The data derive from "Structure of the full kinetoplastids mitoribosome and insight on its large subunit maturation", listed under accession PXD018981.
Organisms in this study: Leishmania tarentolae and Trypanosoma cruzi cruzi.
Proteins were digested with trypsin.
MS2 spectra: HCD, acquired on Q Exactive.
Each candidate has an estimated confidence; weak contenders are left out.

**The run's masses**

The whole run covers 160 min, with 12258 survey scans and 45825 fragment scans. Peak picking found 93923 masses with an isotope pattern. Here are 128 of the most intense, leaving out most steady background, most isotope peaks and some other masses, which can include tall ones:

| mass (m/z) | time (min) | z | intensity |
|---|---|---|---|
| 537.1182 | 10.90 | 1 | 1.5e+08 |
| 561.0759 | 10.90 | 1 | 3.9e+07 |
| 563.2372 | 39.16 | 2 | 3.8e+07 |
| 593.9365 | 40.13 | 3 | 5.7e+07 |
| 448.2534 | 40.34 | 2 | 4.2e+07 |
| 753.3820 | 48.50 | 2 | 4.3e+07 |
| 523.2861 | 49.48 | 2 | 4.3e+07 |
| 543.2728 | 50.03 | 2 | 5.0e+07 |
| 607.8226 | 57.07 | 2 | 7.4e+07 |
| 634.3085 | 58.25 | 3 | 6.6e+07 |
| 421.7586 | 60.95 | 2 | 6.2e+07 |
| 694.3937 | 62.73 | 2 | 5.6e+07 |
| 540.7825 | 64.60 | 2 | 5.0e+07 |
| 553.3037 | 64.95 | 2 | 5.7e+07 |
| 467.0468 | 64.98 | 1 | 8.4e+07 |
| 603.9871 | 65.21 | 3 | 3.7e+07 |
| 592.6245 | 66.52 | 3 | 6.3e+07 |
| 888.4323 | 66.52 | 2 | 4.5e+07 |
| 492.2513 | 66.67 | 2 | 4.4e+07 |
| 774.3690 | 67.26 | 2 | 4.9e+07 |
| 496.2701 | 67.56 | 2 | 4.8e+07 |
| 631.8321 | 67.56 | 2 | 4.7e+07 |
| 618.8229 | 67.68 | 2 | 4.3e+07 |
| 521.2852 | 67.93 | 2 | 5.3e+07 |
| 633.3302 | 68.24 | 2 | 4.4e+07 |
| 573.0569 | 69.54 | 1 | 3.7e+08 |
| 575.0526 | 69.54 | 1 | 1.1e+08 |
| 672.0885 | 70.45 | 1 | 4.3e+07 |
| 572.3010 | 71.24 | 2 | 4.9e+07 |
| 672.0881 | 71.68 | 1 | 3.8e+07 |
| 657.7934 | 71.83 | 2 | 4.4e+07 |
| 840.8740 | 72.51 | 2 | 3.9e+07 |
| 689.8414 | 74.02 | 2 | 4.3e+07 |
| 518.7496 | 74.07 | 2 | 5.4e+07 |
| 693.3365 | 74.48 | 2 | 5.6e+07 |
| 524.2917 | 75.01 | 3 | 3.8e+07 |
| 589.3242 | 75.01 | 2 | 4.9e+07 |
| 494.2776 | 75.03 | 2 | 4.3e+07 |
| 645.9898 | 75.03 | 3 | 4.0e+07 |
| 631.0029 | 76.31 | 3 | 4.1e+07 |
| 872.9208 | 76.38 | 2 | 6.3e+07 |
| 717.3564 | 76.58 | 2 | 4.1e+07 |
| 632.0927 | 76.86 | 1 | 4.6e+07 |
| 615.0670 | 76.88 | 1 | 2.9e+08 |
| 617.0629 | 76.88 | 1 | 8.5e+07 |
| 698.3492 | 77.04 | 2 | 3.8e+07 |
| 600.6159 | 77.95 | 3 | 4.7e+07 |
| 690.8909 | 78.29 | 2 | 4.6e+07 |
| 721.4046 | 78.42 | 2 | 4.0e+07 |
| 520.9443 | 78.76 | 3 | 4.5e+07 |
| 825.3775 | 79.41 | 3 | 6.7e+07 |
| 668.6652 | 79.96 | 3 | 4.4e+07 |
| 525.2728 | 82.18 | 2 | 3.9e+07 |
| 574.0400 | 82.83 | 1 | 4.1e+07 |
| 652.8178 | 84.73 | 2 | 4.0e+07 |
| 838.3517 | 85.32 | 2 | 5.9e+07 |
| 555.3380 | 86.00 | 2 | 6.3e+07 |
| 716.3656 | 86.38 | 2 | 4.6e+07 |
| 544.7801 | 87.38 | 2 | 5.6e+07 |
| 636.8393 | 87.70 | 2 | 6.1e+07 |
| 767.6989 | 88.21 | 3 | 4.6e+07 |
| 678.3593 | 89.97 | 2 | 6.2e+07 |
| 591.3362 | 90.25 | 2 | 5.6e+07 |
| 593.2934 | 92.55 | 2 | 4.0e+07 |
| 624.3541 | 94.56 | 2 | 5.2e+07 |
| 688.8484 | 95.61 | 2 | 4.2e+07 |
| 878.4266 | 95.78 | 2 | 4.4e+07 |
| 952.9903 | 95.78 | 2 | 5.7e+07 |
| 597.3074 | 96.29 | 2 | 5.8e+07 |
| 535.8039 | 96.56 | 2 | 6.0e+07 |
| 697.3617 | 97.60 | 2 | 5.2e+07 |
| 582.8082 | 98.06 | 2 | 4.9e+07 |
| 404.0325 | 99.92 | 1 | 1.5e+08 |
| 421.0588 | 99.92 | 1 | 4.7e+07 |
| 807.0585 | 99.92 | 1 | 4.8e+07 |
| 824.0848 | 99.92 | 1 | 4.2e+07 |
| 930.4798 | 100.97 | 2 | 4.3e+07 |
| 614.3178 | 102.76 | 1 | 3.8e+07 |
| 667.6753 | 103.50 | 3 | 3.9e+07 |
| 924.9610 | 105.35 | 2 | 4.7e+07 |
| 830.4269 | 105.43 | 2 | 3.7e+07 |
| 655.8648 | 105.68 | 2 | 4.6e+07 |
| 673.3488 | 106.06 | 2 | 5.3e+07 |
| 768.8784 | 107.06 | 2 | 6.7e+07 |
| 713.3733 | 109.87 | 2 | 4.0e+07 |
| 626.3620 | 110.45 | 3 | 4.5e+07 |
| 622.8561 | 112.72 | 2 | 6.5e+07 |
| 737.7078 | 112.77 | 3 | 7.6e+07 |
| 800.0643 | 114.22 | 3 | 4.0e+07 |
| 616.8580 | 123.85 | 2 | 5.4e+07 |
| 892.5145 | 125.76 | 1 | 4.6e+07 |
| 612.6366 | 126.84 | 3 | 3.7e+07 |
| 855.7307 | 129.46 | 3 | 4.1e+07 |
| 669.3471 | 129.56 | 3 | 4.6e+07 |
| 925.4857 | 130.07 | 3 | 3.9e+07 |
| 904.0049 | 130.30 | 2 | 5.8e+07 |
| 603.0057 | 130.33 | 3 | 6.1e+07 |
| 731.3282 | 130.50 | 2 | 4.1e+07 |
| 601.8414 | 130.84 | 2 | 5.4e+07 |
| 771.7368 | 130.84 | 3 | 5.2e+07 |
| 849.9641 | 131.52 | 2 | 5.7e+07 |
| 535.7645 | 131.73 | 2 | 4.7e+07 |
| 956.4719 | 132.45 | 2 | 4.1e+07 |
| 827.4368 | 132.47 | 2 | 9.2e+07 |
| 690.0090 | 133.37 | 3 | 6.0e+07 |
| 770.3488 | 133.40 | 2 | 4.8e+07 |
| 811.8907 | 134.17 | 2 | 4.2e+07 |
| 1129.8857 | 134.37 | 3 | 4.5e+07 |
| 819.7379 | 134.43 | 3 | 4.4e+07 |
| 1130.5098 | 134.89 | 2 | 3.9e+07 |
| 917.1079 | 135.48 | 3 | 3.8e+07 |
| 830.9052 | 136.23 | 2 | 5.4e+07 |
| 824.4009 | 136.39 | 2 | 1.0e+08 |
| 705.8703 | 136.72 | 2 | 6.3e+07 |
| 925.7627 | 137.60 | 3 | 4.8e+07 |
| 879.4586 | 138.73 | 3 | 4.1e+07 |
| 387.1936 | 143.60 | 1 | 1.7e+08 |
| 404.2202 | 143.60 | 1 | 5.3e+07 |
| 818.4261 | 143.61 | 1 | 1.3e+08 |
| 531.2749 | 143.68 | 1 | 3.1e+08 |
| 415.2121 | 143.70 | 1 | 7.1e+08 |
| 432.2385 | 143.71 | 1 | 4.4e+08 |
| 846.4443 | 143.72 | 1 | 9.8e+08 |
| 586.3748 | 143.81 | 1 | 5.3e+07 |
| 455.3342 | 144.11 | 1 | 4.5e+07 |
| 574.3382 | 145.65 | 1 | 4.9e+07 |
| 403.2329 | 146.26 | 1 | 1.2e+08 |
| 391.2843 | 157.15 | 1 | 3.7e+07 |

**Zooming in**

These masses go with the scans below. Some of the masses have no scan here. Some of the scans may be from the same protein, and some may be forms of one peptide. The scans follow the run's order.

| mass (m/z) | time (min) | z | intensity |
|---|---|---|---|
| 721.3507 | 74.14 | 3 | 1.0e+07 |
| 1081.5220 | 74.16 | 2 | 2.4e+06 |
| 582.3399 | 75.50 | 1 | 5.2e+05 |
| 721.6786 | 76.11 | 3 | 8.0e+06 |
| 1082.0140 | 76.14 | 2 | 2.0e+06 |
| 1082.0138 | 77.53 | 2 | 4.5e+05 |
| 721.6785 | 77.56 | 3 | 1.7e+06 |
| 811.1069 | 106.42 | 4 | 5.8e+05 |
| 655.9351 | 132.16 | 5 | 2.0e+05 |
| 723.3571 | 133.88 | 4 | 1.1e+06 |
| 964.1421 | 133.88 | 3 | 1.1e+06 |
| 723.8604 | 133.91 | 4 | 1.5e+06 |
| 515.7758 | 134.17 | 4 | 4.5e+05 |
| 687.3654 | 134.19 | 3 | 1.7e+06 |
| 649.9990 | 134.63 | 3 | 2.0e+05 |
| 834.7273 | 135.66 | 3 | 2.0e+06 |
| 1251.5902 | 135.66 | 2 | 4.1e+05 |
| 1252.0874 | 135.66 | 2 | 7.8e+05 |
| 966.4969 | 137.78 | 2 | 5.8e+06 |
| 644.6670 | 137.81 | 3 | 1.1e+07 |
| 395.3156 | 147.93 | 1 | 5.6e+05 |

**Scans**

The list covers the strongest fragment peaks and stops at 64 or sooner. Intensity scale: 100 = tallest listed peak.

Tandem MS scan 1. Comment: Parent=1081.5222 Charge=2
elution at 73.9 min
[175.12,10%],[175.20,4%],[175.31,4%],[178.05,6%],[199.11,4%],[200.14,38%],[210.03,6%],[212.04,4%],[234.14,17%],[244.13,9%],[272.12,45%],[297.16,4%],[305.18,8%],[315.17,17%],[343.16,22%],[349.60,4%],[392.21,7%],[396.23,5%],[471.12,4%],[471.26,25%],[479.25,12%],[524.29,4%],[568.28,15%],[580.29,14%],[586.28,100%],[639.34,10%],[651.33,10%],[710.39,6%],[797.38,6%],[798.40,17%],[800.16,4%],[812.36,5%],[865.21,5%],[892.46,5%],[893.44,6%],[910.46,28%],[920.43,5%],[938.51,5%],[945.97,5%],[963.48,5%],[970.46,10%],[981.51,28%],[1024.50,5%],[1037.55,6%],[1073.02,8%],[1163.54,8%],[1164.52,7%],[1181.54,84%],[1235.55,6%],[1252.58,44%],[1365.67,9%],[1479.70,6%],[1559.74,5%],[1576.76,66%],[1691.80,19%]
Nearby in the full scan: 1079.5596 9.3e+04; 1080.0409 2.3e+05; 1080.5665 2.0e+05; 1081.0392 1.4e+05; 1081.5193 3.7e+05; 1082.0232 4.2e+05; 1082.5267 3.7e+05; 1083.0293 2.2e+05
Fragment ions:
200.14: int AK
234.14: y2
244.13: a3
272.12: b3
305.18: y3
315.17: a4
343.16: b4
392.21: y4
471.26: b5
479.25: y5
568.28: b6-H2O
580.29: y6
586.28: b6
651.33: y7
797.38: b8
798.40: y8
892.46: b9-H2O
893.44: b9-NH3
910.46: b9
920.43: b19-H2O²⁺
945.97: y19²⁺
963.48: b10-H2O
981.51: b10
1073.02: prec-NH3²⁺
1163.54: y12-H2O
1164.52: y12-NH3
1181.54: y12
1235.55: y13-NH3
1252.58: y13
1365.67: y14
1479.70: y15
1559.74: y16-NH3
1576.76: y16
1691.80: y17
Best hit: DGVAKDPNIAPNGDFATSSASK
Chance of being right: 99%
Competing matches: nothing close
From: [acyl-carrier-protein] S-malonyltransferase (LtaPh_3535100, A0A640KTC9)

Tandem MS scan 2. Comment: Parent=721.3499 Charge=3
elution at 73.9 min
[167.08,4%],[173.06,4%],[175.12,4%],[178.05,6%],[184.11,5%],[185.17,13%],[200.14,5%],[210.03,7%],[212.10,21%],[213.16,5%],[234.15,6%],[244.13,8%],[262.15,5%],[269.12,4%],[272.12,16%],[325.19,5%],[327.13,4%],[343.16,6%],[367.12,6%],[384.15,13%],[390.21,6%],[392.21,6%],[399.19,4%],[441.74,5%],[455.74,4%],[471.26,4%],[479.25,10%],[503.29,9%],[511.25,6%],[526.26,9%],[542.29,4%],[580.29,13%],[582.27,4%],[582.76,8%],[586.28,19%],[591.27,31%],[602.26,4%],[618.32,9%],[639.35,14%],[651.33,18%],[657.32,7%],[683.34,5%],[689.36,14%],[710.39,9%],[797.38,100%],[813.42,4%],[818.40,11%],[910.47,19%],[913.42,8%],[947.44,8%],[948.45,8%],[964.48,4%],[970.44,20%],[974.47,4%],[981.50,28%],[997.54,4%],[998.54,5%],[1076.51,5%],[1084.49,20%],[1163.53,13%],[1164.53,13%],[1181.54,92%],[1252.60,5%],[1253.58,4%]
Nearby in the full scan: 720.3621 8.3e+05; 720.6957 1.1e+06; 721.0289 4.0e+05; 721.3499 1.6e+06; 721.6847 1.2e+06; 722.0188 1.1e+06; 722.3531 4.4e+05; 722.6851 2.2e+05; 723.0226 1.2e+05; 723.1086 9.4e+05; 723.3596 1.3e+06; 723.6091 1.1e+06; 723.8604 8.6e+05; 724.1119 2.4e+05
The same neutral mass as scan 1, in a different charge state and at about the same time. The peaks in common include that scan's b9, b10, y2, y4, y5, y6, y7 and y12.
Fragment ions:
173.06: b2
184.11: int PN-CO
200.14: int AK
212.10: int PN
234.15: y2
244.13: a3
269.12: int PNG
272.12: b3
325.19: int PNI
327.13: int DPN
343.16: b4
384.15: int PNGD
392.21: y4
399.19: b8²⁺
455.74: b9²⁺
471.26: b5
479.25: y5
580.29: y6
582.27: y12-H2O²⁺
582.76: y12-NH3²⁺
586.28: b6
591.27: y12²⁺
651.33: y7
683.34: b7
797.38: b8
910.47: b9
913.42: y9
964.48: b10-NH3
970.44: y10
981.50: b10
1084.49: y11
1163.53: y12-H2O
1164.53: y12-NH3
1181.54: y12
Best hit: DGVAKDPNIAPNGDFATSSASK
Chance of being right: 99%
Competing matches: nothing close
From: [acyl-carrier-protein] S-malonyltransferase (LtaPh_3535100, A0A640KTC9)
Probably co-isolated: IVDQRNSLASGAEEADIQSR, 3+, precursor 720.36. Ions: y1 175.12, b2 213.16, y2 262.15, y3 390.21, y4 503.29, y5 618.32, y6 689.36, b7 813.42, y7 818.40, y8 947.44, b9 997.54

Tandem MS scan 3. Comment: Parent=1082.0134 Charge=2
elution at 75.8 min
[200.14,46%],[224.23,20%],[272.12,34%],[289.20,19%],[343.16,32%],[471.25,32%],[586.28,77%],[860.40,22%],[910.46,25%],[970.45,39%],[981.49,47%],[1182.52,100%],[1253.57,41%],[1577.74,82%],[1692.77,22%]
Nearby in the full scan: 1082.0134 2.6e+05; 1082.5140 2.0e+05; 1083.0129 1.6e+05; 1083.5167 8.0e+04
Against scan 1, the neutral mass is about 0.98 Da heavier. Recurring here: that scan's b3, b4, b5, b6, b9 and b10. Moved by the same mass: that scan's y12 to 1182.52, y13 to 1253.57, y16 to 1577.74, y17 to 1692.77.
Fragment ions:
200.14: int AK
272.12: b3
343.16: b4
471.25: b5
586.28: b6
910.46: b9
970.45: y10
981.49: b10
1182.52: y12
1253.57: y13
1577.74: y16
1692.77: y17
Best hit: DGVAKDPNIAPN(+0.98)GDFATSSASK
Chance of being right: 90%
Competing matches: nothing close
From: [acyl-carrier-protein] S-malonyltransferase (LtaPh_3535100, A0A640KTC9)

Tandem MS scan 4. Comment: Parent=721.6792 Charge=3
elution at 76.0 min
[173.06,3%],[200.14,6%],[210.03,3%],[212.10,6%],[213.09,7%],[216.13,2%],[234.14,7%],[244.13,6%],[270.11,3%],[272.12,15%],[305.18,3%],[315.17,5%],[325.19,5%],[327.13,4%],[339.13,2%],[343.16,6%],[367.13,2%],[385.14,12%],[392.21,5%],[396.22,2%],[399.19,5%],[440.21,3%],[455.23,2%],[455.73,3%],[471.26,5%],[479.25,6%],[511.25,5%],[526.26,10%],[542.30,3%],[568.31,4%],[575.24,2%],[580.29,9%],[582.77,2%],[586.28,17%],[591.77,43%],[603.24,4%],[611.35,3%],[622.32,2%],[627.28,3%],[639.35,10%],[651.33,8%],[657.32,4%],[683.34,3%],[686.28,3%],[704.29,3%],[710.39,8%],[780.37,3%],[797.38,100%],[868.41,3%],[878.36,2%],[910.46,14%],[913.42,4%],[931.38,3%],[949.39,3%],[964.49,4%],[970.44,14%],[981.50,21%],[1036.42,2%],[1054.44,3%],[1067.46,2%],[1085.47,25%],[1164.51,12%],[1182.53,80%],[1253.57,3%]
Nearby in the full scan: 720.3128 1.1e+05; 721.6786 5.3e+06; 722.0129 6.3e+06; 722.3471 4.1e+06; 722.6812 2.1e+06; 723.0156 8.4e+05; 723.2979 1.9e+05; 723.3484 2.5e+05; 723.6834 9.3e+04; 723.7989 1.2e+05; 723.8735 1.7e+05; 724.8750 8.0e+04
Same neutral mass as scan 3, at another charge and at about the same time. Shared peaks include scan 3's b4, b5, b6, b9, b10, y10, y12 and y13.
Fragment ions:
173.06: b2
200.14: int AK
212.10: int PN
213.09: int DP
216.13: y2-H2O
234.14: y2
244.13: a3
270.11: int PN(+0.98)G
272.12: b3
305.18: y3
315.17: a4
325.19: int PNI
327.13: int DPN
343.16: b4
385.14: int PN(+0.98)GD
392.21: y4
396.22: int PNIA
399.19: b8²⁺
440.21: int DPNI
455.23: int KDPN
455.73: b9²⁺
471.26: b5
479.25: y5
580.29: y6
582.77: y12-H2O²⁺
586.28: b6
591.77: y12²⁺
603.24: int PN(+0.98)GDFA
627.28: y13²⁺
651.33: y7
683.34: b7
797.38: b8
910.46: b9
913.42: y9
970.44: y10
981.50: b10
1067.46: y11-H2O
1085.47: y11
1164.51: y12-H2O
1182.53: y12
1253.57: y13
Best hit: DGVAKDPNIAPN(+0.98)GDFATSSASK
Chance of being right: 99%
Competing matches: nothing close
From: [acyl-carrier-protein] S-malonyltransferase (LtaPh_3535100, A0A640KTC9)

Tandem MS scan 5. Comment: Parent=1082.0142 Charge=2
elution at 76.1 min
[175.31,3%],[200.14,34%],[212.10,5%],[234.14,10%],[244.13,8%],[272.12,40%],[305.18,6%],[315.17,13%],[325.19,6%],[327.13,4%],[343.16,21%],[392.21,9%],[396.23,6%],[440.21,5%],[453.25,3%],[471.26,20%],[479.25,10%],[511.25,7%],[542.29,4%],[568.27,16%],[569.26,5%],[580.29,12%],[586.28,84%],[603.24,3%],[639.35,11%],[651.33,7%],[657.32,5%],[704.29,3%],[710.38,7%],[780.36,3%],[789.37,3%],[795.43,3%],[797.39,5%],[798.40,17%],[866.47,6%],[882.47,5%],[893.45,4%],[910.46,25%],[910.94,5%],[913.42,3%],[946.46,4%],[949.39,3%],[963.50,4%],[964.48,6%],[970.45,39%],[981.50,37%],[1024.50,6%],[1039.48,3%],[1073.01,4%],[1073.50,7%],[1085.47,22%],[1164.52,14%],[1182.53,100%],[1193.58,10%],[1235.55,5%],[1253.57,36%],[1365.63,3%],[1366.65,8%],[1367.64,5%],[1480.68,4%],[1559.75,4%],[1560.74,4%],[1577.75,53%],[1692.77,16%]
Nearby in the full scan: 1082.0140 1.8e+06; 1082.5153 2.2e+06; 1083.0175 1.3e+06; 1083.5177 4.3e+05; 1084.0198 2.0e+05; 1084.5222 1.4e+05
The same precursor as scan 3 and at about the same time. The peaks in common include that scan's b6, b9, b10, y10, y12, y13, y16 and y17.
Fragment ions:
200.14: int AK
212.10: int PN
234.14: y2
244.13: a3
272.12: b3
305.18: y3
315.17: a4
325.19: int PNI
327.13: int DPN
343.16: b4
392.21: y4
396.23: int PNIA
440.21: int DPNI
453.25: b5-H2O
471.26: b5
479.25: y5
568.27: b6-H2O
569.26: b6-NH3
580.29: y6
586.28: b6
603.24: int PN(+0.98)GDFA
651.33: y7
780.36: b8-NH3
789.37: y16²⁺
797.39: b8
798.40: y8
882.47: a9
893.45: b9-NH3
910.46: b9
910.94: y18²⁺
913.42: y9
946.46: y19²⁺
963.50: b10-H2O
964.48: b10-NH3
970.45: y10
981.50: b10
1024.50: y21²⁺
1073.01: prec-H2O²⁺
1073.50: prec-NH3²⁺
1085.47: y11
1164.52: y12-H2O
1182.53: y12
1193.58: b12
1235.55: y13-H2O
1253.57: y13
1365.63: b14
1366.65: y14
1480.68: y15
1559.75: y16-H2O
1577.75: y16
1692.77: y17
Best hit: DGVAKDPNIAPN(+0.98)GDFATSSASK
Chance of being right: 99%
Competing matches: nothing close
From: [acyl-carrier-protein] S-malonyltransferase (LtaPh_3535100, A0A640KTC9)

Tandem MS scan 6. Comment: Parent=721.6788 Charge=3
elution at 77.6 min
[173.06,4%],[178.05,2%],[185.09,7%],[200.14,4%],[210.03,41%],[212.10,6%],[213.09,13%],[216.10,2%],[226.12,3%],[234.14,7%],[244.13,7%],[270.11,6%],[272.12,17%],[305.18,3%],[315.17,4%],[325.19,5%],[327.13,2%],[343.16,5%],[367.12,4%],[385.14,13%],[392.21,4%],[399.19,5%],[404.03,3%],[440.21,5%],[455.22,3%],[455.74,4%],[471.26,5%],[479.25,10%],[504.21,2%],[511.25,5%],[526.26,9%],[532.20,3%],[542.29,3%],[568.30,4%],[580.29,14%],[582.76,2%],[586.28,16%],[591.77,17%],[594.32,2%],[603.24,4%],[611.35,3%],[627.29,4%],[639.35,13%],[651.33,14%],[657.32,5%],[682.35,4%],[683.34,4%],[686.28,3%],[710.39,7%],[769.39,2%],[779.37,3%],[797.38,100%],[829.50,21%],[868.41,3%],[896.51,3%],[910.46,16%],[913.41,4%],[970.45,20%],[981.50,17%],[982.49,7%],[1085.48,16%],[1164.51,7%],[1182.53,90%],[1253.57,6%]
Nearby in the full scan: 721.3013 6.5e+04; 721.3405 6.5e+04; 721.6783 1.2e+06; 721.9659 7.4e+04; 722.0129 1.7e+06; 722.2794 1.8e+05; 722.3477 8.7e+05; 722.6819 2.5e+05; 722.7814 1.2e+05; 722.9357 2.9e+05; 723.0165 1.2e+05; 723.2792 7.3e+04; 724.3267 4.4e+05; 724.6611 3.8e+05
The same neutral mass as scan 5, in a different charge state. The peaks in common include scan 5's y4, y5, y6, y7, y10, y11, y12 and y13.
Fragment ions:
173.06: b2
185.09: int DP-CO
200.14: int AK
212.10: int PN
213.09: int DP
234.14: y2
244.13: a3
270.11: int PN(+0.98)G
272.12: b3
305.18: y3
315.17: a4
325.19: int PNI
327.13: int DPN
343.16: b4
385.14: int PN(+0.98)GD
392.21: y4
399.19: b8²⁺
440.21: int DPNI
455.22: int KDPN
455.74: b9²⁺
471.26: b5
479.25: y5
532.20: int PN(+0.98)GDF
580.29: y6
582.76: y12-H2O²⁺
586.28: b6
591.77: y12²⁺
603.24: int PN(+0.98)GDFA
627.29: y13²⁺
651.33: y7
683.34: b7
779.37: b8-H2O
797.38: b8
910.46: b9
970.45: y10
981.50: b10
1085.48: y11
1164.51: y12-H2O
1182.53: y12
1253.57: y13
Best hit: DGVAKDPNIAPN(+0.98)GDFATSSASK
Chance of being right: 99%
Competing matches: nothing close
From: [acyl-carrier-protein] S-malonyltransferase (LtaPh_3535100, A0A640KTC9)

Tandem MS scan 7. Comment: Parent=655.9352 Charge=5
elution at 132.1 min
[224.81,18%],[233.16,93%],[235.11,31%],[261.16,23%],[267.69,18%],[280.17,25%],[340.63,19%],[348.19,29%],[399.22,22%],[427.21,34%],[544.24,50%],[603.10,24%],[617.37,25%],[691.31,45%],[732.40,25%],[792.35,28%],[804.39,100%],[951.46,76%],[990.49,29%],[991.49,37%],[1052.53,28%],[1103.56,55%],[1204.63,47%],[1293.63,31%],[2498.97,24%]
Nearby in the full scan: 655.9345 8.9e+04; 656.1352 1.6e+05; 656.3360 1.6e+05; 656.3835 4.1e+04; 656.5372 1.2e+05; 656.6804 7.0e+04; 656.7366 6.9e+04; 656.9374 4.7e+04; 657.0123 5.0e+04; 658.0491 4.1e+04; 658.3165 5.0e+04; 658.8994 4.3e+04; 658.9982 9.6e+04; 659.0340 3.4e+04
Fragment ions:
233.16: a2
261.16: b2
399.22: int TPSL
617.37: y6
732.40: y7
804.39: b8
951.46: b9
990.49: y9
1103.56: y10
1204.63: y11
Best hit: FIKGADDGFTPSLEELTHLTLEEDGRSGLK
Chance of being right: 90%
Competing matches: nothing close
From: [acyl-carrier-protein] S-malonyltransferase (LtaPh_3535100, A0A640KTC9)

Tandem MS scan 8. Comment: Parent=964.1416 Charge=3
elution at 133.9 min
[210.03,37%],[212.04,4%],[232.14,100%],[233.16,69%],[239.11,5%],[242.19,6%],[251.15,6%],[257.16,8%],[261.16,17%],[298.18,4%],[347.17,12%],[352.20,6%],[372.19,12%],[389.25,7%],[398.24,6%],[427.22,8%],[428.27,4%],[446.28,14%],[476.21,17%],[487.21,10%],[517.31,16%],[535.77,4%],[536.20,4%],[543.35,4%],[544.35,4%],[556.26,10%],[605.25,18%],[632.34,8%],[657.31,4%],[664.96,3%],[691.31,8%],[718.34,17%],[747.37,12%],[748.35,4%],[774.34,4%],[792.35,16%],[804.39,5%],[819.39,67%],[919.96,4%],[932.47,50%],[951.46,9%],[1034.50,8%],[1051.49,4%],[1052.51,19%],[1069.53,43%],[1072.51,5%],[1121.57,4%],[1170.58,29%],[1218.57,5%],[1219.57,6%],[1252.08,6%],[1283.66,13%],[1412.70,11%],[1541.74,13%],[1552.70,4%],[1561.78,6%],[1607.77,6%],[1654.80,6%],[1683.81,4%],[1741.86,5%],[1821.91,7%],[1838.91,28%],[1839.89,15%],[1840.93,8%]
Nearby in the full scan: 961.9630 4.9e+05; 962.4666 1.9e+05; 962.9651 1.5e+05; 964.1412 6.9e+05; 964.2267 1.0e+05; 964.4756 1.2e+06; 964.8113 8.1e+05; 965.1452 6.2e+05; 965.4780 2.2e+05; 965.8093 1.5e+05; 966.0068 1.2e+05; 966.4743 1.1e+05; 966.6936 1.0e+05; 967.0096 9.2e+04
Compared with scan 7, the neutral mass is about 385.24 Da lighter. Recurring here: that scan's b2, b8 and b9. Moved by the same mass: that scan's y6 to 232.14 (y2 here), y7 to 347.17 (y3 here), y9 to 605.25 (y5 here), y10 to 718.34 (y6 here), y11 to 819.39 (y7 here).
Fragment ions:
232.14: y2
233.16: a2
239.11: int TH
242.19: int IK
251.15: int HL
257.16: int KGA
261.16: b2
298.18: int PSL
347.17: y3
352.20: int LTH
372.19: int KGAD
389.25: b3
427.22: int PSLE
428.27: b4-H2O
446.28: b4
476.21: y4
517.31: b5
556.26: int PSLEE
605.25: y5
632.34: b6
718.34: y6
747.37: b7
804.39: b8
819.39: y7
919.96: y16²⁺
932.47: y8
951.46: b9
1034.50: b10-H2O
1052.51: b10
1069.53: y9
1170.58: y10
1218.57: b12-H2O
1219.57: b12-NH3
1283.66: y11
1412.70: y12
1541.74: y13
1607.77: b15
1741.86: y15
1821.91: b17
1838.91: y16
Best hit: FIKGADDGFTPSLEELTHLTLEEDGR
Chance of being right: 99%
Competing matches: nothing close
From: [acyl-carrier-protein] S-malonyltransferase (LtaPh_3535100, A0A640KTC9)

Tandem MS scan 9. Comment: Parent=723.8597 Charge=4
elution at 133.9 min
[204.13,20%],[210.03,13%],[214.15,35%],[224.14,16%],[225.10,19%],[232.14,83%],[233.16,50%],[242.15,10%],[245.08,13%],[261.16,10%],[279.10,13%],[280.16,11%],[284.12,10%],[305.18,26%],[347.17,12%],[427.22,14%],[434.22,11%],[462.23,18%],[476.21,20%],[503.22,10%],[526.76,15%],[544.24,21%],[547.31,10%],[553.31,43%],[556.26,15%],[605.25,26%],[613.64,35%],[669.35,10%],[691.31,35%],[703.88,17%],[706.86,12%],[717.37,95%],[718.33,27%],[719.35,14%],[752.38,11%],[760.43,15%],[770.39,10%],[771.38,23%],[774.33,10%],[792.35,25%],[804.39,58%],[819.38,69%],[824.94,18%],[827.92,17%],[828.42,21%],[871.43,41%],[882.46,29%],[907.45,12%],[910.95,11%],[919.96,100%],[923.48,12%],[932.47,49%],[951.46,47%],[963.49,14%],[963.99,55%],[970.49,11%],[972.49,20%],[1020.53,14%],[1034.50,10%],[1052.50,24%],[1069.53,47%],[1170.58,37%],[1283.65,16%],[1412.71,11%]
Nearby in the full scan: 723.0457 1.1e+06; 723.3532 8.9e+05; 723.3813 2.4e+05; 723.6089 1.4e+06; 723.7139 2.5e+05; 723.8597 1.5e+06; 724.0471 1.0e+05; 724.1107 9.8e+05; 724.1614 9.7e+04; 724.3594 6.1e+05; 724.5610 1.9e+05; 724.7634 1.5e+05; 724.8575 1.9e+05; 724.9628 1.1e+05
Fragment ions:
232.14: y2
233.16: a2
245.08: int ED
261.16: b2
347.17: y3
427.22: int PSLE
476.21: y4
526.76: b10²⁺
556.26: int PSLEE
605.25: y5
613.64: y16³⁺
669.35: int PSLEEL
706.86: y12²⁺
718.33: y6
771.38: y13²⁺
804.39: b8
819.38: y7
827.92: y14²⁺
828.42: y14²⁺ isotope
871.43: y15²⁺
910.95: y16-H2O²⁺
919.96: y16²⁺
932.47: y8
951.46: b9
970.49: y17²⁺
1034.50: b10-H2O
1052.50: b10
1069.53: y9
1170.58: y10
1283.65: y11
1412.71: y12
Best hit: FIKGADDGFTPSLEELTHLTLEEDGR isolated at M+2
Chance of being right: 99%
Competing matches: nothing close
From: [acyl-carrier-protein] S-malonyltransferase (LtaPh_3535100, A0A640KTC9)

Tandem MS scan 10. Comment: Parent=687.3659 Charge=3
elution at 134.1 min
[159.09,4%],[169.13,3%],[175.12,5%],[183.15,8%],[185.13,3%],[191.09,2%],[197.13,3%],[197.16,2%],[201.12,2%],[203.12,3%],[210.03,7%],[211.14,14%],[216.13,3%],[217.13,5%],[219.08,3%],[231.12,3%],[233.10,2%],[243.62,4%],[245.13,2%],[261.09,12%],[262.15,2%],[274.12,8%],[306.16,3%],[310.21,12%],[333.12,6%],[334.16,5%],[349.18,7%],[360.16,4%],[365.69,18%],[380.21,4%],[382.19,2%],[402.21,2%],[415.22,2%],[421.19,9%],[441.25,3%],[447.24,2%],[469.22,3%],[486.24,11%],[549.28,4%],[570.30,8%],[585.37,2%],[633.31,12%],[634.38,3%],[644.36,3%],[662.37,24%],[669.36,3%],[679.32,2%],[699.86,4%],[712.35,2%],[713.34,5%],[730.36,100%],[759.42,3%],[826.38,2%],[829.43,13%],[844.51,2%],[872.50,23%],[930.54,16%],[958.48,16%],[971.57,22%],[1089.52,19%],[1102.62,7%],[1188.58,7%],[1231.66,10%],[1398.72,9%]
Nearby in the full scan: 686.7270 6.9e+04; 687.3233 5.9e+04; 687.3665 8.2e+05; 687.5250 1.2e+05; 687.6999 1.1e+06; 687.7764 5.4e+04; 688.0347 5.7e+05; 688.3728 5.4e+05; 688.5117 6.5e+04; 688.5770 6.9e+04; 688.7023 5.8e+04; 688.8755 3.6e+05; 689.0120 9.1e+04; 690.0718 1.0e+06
Fragment ions:
159.09: immonium W
169.13: int VP-CO
175.12: y1
183.15: int IP-CO
197.13: int VP
203.12: int VM-CO
211.14: int IP
216.13: b2
217.13: int PF-CO
231.12: int VM
233.10: int ME-CO
243.62: y4²⁺
245.13: int PF
261.09: int ME
262.15: y2
274.12: int SW
306.16: int WF-CO
310.21: int PLV
334.16: int WF
349.18: y3
360.16: int VME
365.69: y6²⁺
380.21: b6²⁺
382.19: int PFH
402.21: b3
415.22: y7²⁺
421.19: int SWF
441.25: int PLVM
447.24: int WFI
469.22: y4-NH3
486.24: y4
549.28: b4
570.30: int PLVME
633.31: y5
634.38: a5
644.36: b5-H2O
662.37: b5
669.36: int PLVMEV
699.86: y12²⁺
712.35: y6-H2O
713.34: y6-NH3
730.36: y6
759.42: b6
829.43: y7
844.51: a7
872.50: b7
958.48: y8
971.57: b8
1089.52: y9
1102.62: b9
1188.58: y10
1231.66: b10
1398.72: y12
Best hit: KSWFIPLVMEVPFHSSR
Chance of being right: 99%
Competing matches: nothing close
From: [acyl-carrier-protein] S-malonyltransferase (LtaPh_3535100, A0A640KTC9)

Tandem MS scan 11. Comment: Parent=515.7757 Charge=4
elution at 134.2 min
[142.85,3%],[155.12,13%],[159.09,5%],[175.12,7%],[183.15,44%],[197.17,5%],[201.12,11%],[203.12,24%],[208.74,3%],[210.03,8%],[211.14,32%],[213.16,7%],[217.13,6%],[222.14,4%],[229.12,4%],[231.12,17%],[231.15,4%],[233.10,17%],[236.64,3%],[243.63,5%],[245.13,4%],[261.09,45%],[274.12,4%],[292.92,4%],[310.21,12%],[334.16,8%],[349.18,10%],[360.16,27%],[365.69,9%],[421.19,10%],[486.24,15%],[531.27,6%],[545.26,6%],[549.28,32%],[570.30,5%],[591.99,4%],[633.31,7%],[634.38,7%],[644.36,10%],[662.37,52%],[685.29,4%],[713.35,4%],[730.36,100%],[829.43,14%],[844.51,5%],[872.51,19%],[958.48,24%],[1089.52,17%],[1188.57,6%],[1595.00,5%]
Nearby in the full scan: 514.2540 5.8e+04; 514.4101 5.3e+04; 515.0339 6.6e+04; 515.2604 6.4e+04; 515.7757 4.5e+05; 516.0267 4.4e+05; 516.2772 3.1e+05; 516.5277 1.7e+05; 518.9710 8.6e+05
The same neutral mass as scan 10, in a different charge state and at about the same time. Shared peaks include scan 10's y4²⁺, y5, y6, y6²⁺, y7, y8, y9 and y10.
Fragment ions:
159.09: immonium W
175.12: y1
183.15: int IP-CO
201.12: int EV-CO
203.12: int VM-CO
211.14: int IP
213.16: int LV
229.12: int EV
231.12: int VM
233.10: int ME-CO
243.63: y4²⁺
245.13: y2-NH3
261.09: int ME
274.12: int SW
310.21: int PLV
334.16: int WF
349.18: y3
360.16: int VME
365.69: y6²⁺
421.19: int SWF
486.24: y4
531.27: b4-H2O
545.26: y9²⁺
549.28: b4
570.30: int PLVME
633.31: y5
634.38: a5
644.36: b5-H2O
662.37: b5
713.35: y6-NH3
730.36: y6
829.43: y7
844.51: a7
872.51: b7
958.48: y8
1089.52: y9
1188.57: y10
Best hit: KSWFIPLVMEVPFHSSR
Chance of being right: 99%
Competing matches: nothing close
From: [acyl-carrier-protein] S-malonyltransferase (LtaPh_3535100, A0A640KTC9)

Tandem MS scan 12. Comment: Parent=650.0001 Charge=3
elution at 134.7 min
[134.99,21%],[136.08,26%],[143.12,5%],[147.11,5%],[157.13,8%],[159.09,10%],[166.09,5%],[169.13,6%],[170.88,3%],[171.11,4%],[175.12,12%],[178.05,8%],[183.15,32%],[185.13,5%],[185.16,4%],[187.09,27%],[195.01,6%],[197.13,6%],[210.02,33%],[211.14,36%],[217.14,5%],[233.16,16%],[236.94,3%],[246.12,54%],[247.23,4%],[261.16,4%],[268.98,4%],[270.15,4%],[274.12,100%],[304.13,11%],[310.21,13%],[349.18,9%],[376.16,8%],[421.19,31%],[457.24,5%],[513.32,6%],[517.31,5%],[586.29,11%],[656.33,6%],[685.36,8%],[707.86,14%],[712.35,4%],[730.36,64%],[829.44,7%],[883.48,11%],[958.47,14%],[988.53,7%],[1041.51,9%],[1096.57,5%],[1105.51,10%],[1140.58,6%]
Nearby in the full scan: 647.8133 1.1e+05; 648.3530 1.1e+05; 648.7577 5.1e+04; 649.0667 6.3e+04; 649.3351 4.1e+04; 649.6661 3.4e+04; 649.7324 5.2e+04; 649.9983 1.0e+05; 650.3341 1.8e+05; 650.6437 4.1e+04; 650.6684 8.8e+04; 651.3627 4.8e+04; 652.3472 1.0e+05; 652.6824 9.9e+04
Compared with scan 11, the neutral mass is about 112.10 Da lighter. Recurring here: that scan's y1, y3, y6 and y8.
Fragment ions:
159.09: immonium W
169.13: int VP-CO
175.12: y1
183.15: int IP-CO
197.13: int VP
211.14: int IP
233.16: int FI-CO
246.12: a2
261.16: int FI
274.12: b2
310.21: int PLV
349.18: y3
376.16: int VM(+15.99)E
421.19: b3
457.24: int PLVM(+15.99)
586.29: int PLVM(+15.99)E
685.36: int PLVM(+15.99)EV
707.86: y12²⁺
712.35: y6-H2O
730.36: y6
958.47: y8
1041.51: y9-CH4SO
1105.51: y9
1140.58: y10-CH4SO
Best hit: SWFIPLVM(+15.99)EVPFHSSR
Chance of being right: 99%
Competing matches: nothing close
From: [acyl-carrier-protein] S-malonyltransferase (LtaPh_3535100, A0A640KTC9)

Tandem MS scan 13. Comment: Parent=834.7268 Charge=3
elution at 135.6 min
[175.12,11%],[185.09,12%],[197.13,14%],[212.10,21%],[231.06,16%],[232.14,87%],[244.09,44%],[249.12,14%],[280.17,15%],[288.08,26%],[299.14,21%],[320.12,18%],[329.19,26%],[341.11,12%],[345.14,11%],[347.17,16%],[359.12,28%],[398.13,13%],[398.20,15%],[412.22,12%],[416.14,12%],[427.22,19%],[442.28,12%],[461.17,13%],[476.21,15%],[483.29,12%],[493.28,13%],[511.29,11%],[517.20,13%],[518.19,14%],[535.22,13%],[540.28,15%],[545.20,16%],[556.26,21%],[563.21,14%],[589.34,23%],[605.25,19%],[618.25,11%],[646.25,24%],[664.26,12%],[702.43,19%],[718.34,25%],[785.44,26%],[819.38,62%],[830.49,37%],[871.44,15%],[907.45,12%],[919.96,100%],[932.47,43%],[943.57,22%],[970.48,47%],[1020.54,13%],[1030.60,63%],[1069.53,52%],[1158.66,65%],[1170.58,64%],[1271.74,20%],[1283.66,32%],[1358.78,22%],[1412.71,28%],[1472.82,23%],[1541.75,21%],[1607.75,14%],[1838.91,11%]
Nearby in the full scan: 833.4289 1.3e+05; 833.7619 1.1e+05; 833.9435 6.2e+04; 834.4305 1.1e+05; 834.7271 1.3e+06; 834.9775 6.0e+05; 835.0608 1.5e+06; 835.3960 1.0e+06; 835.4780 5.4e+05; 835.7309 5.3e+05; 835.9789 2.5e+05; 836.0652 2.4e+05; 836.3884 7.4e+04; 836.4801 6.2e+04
Relative to scan 8, this peptide measures about 388.24 Da lighter. Recurring here: scan 8's y8, y9, y10, y11, y12, y13, y16 and y16²⁺. Shifted by that mass: scan 8's b6 to 244.09 (b3 here), b7 to 359.12 (b4 here), b8 to 416.14 (b5 here), b9 to 563.21 (b6 here), b10 to 664.26 (b7 here).
Fragment ions:
175.12: y1
185.09: int PS
231.06: int DD
232.14: y2
244.09: b3
249.12: int FT
288.08: int DDG
320.12: int DGF
341.11: b4-H2O
347.17: y3
359.12: b4
398.13: b5-H2O
416.14: b5
427.22: int PSLE
476.21: y4
535.22: a6
545.20: b6-H2O
556.26: int PSLEE
563.21: b6
605.25: y5
646.25: b7-H2O
664.26: b7
718.34: y6
819.38: y7
871.44: y15²⁺
919.96: y16²⁺
932.47: y8
970.48: y17²⁺
1069.53: y9
1170.58: y10
1283.66: y11
1412.71: y12
1541.75: y13
1838.91: y16
Best hit: GADDGFTPSLEELTHLTLEEDGR
Chance of being right: 99%
Competing matches: nothing close
From: [acyl-carrier-protein] S-malonyltransferase (LtaPh_3535100, A0A640KTC9)

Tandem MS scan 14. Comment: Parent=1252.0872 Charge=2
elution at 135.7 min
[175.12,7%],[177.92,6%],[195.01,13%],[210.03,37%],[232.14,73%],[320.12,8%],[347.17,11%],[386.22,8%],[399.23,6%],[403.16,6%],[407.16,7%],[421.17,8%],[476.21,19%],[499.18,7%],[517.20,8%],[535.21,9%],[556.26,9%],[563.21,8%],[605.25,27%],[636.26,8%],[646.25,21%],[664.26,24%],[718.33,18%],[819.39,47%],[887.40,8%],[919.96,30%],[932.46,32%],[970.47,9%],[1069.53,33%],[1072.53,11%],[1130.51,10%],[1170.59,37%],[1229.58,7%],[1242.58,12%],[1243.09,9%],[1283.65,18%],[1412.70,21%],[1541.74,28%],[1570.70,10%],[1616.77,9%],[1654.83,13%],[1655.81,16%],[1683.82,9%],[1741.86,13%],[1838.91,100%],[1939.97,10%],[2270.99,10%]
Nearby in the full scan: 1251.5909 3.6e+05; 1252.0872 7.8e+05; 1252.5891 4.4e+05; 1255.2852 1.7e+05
Fragment ions:
175.12: y1
232.14: y2
320.12: int DGF
347.17: y3
399.23: int TPSL
421.17: int DGFT
476.21: y4
535.21: a6
556.26: int PSLEE
563.21: b6
605.25: y5
636.26: a7
646.25: b7-H2O
664.26: b7
718.33: y6
819.39: y7
919.96: y16²⁺
932.46: y8
970.47: y17²⁺
1069.53: y9
1072.53: y19²⁺
1170.59: y10
1242.58: prec-H2O²⁺
1283.65: y11
1412.70: y12
1541.74: y13
1570.70: b15
1654.83: y14
1741.86: y15
1838.91: y16
1939.97: y17
Best hit: GADDGFTPSLEELTHLTLEEDGR isolated at M+1
Chance of being right: 99%
Competing matches: nothing close
From: [acyl-carrier-protein] S-malonyltransferase (LtaPh_3535100, A0A640KTC9)

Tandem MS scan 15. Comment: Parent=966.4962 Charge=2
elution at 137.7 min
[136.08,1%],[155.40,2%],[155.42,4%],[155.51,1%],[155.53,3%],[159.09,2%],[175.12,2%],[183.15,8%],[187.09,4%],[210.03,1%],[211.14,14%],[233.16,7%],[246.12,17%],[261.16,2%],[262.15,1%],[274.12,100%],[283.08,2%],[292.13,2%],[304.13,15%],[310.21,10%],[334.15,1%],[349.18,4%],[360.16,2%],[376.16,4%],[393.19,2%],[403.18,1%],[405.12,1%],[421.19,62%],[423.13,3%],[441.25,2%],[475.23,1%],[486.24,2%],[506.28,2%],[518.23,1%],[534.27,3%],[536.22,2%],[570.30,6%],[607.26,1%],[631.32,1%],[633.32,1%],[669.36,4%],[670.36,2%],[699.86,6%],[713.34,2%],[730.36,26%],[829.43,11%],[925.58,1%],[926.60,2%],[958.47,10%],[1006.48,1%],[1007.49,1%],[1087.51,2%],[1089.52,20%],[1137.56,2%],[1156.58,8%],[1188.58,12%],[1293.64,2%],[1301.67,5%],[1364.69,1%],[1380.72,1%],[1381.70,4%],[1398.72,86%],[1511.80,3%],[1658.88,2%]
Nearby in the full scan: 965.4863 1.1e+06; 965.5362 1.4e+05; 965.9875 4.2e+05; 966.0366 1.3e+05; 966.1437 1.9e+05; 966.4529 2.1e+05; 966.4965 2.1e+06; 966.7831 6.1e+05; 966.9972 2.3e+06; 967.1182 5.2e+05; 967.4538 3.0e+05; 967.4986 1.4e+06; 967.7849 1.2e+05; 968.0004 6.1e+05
Compared with scan 12, the neutral mass is about 16.00 Da lighter. Recurring here: scan 12's b2, b3, y1, y3, y6 and y8. Moved by the same mass, divided by the ion's charge: scan 12's y9 to 1089.52, y12²⁺ to 699.86.
Fragment ions:
159.09: immonium W
175.12: y1
183.15: int IP-CO
211.14: int IP
233.16: int FI-CO
246.12: a2
261.16: int FI
262.15: y2
274.12: b2
310.21: int PLV
334.15: int WF
349.18: y3
360.16: int VME
393.19: a3
403.18: b3-H2O
421.19: b3
441.25: int PLVM
486.24: y4
506.28: a4
534.27: b4
570.30: int PLVME
631.32: b5
633.32: y5
669.36: int PLVMEV
699.86: y12²⁺
713.34: y6-NH3
730.36: y6
829.43: y7
958.47: y8
1089.52: y9
1188.58: y10
1301.67: y11
1381.70: y12-NH3
1398.72: y12
1511.80: y13
1658.88: y14
Best hit: SWFIPLVMEVPFHSSR
Chance of being right: 99%
Competing matches: nothing close
From: [acyl-carrier-protein] S-malonyltransferase (LtaPh_3535100, A0A640KTC9)

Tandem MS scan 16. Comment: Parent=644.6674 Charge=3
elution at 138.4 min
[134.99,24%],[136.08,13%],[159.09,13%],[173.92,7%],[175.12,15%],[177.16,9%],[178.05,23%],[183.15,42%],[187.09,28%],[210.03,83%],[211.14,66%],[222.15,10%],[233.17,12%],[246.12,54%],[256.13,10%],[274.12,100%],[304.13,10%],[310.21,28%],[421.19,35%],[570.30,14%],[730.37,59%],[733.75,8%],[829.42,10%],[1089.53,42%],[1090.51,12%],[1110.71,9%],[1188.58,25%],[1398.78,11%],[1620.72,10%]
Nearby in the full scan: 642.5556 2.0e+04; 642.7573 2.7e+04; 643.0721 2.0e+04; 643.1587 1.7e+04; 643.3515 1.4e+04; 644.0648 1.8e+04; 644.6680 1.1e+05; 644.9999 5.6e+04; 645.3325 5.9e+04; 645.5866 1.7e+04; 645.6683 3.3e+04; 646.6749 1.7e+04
Same neutral mass as scan 15, in a different charge state. Recurring here: that scan's b2, b3, y1, y6, y7 and y10.
Fragment ions:
159.09: immonium W
175.12: y1
183.15: int IP-CO
211.14: int IP
246.12: a2
274.12: b2
310.21: int PLV
421.19: b3
730.37: y6
829.42: y7
1188.58: y10
Best hit: SWFIPLVMEVPFHSSR
Chance of being right: 90%
Competing matches: nothing close
From: [acyl-carrier-protein] S-malonyltransferase (LtaPh_3535100, A0A640KTC9)

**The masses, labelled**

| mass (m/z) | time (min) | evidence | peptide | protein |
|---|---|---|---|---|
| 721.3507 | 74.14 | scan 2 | DGVAKDPNIAPNGDFATSSASK | [acyl-carrier-protein] S-malonyltransferase (A0A640KTC9) |
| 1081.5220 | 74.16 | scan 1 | DGVAKDPNIAPNGDFATSSASK | [acyl-carrier-protein] S-malonyltransferase (A0A640KTC9) |
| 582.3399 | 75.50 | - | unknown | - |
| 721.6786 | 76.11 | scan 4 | DGVAKDPNIAPN(+0.98)GDFATSSASK | [acyl-carrier-protein] S-malonyltransferase (A0A640KTC9) |
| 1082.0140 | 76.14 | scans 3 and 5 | DGVAKDPNIAPN(+0.98)GDFATSSASK | [acyl-carrier-protein] S-malonyltransferase (A0A640KTC9) |
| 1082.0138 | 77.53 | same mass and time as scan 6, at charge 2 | DGVAKDPNIAPN(+0.98)GDFATSSASK | [acyl-carrier-protein] S-malonyltransferase (A0A640KTC9) |
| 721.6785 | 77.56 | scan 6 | DGVAKDPNIAPN(+0.98)GDFATSSASK | [acyl-carrier-protein] S-malonyltransferase (A0A640KTC9) |
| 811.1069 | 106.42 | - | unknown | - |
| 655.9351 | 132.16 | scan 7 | FIKGADDGFTPSLEELTHLTLEEDGRSGLK | [acyl-carrier-protein] S-malonyltransferase (A0A640KTC9) |
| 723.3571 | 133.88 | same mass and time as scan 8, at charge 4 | FIKGADDGFTPSLEELTHLTLEEDGR | [acyl-carrier-protein] S-malonyltransferase (A0A640KTC9) |
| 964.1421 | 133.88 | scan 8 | FIKGADDGFTPSLEELTHLTLEEDGR | [acyl-carrier-protein] S-malonyltransferase (A0A640KTC9) |
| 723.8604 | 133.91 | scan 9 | FIKGADDGFTPSLEELTHLTLEEDGR isolated at M+2 | [acyl-carrier-protein] S-malonyltransferase (A0A640KTC9) |
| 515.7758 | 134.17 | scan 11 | KSWFIPLVMEVPFHSSR | [acyl-carrier-protein] S-malonyltransferase (A0A640KTC9) |
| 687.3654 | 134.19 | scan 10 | KSWFIPLVMEVPFHSSR | [acyl-carrier-protein] S-malonyltransferase (A0A640KTC9) |
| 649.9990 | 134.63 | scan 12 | SWFIPLVM(+15.99)EVPFHSSR | [acyl-carrier-protein] S-malonyltransferase (A0A640KTC9) |
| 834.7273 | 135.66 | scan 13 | GADDGFTPSLEELTHLTLEEDGR | [acyl-carrier-protein] S-malonyltransferase (A0A640KTC9) |
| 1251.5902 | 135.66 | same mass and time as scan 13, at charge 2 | GADDGFTPSLEELTHLTLEEDGR | [acyl-carrier-protein] S-malonyltransferase (A0A640KTC9) |
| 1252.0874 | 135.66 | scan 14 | GADDGFTPSLEELTHLTLEEDGR isolated at M+1 | [acyl-carrier-protein] S-malonyltransferase (A0A640KTC9) |
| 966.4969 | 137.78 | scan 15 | SWFIPLVMEVPFHSSR | [acyl-carrier-protein] S-malonyltransferase (A0A640KTC9) |
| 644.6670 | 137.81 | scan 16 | SWFIPLVMEVPFHSSR | [acyl-carrier-protein] S-malonyltransferase (A0A640KTC9) |
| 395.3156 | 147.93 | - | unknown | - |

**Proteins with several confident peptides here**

- Scans 1, 2, 3, 4, 5, 6, 7, 8, 9, 10, 11, 12, 13, 14, 15 and 16: 6 peptides of [acyl-carrier-protein] S-malonyltransferase (LtaPh_3535100, A0A640KTC9). These scans cover residues 278-299, 309-338 and 340-356 of its 532 residues.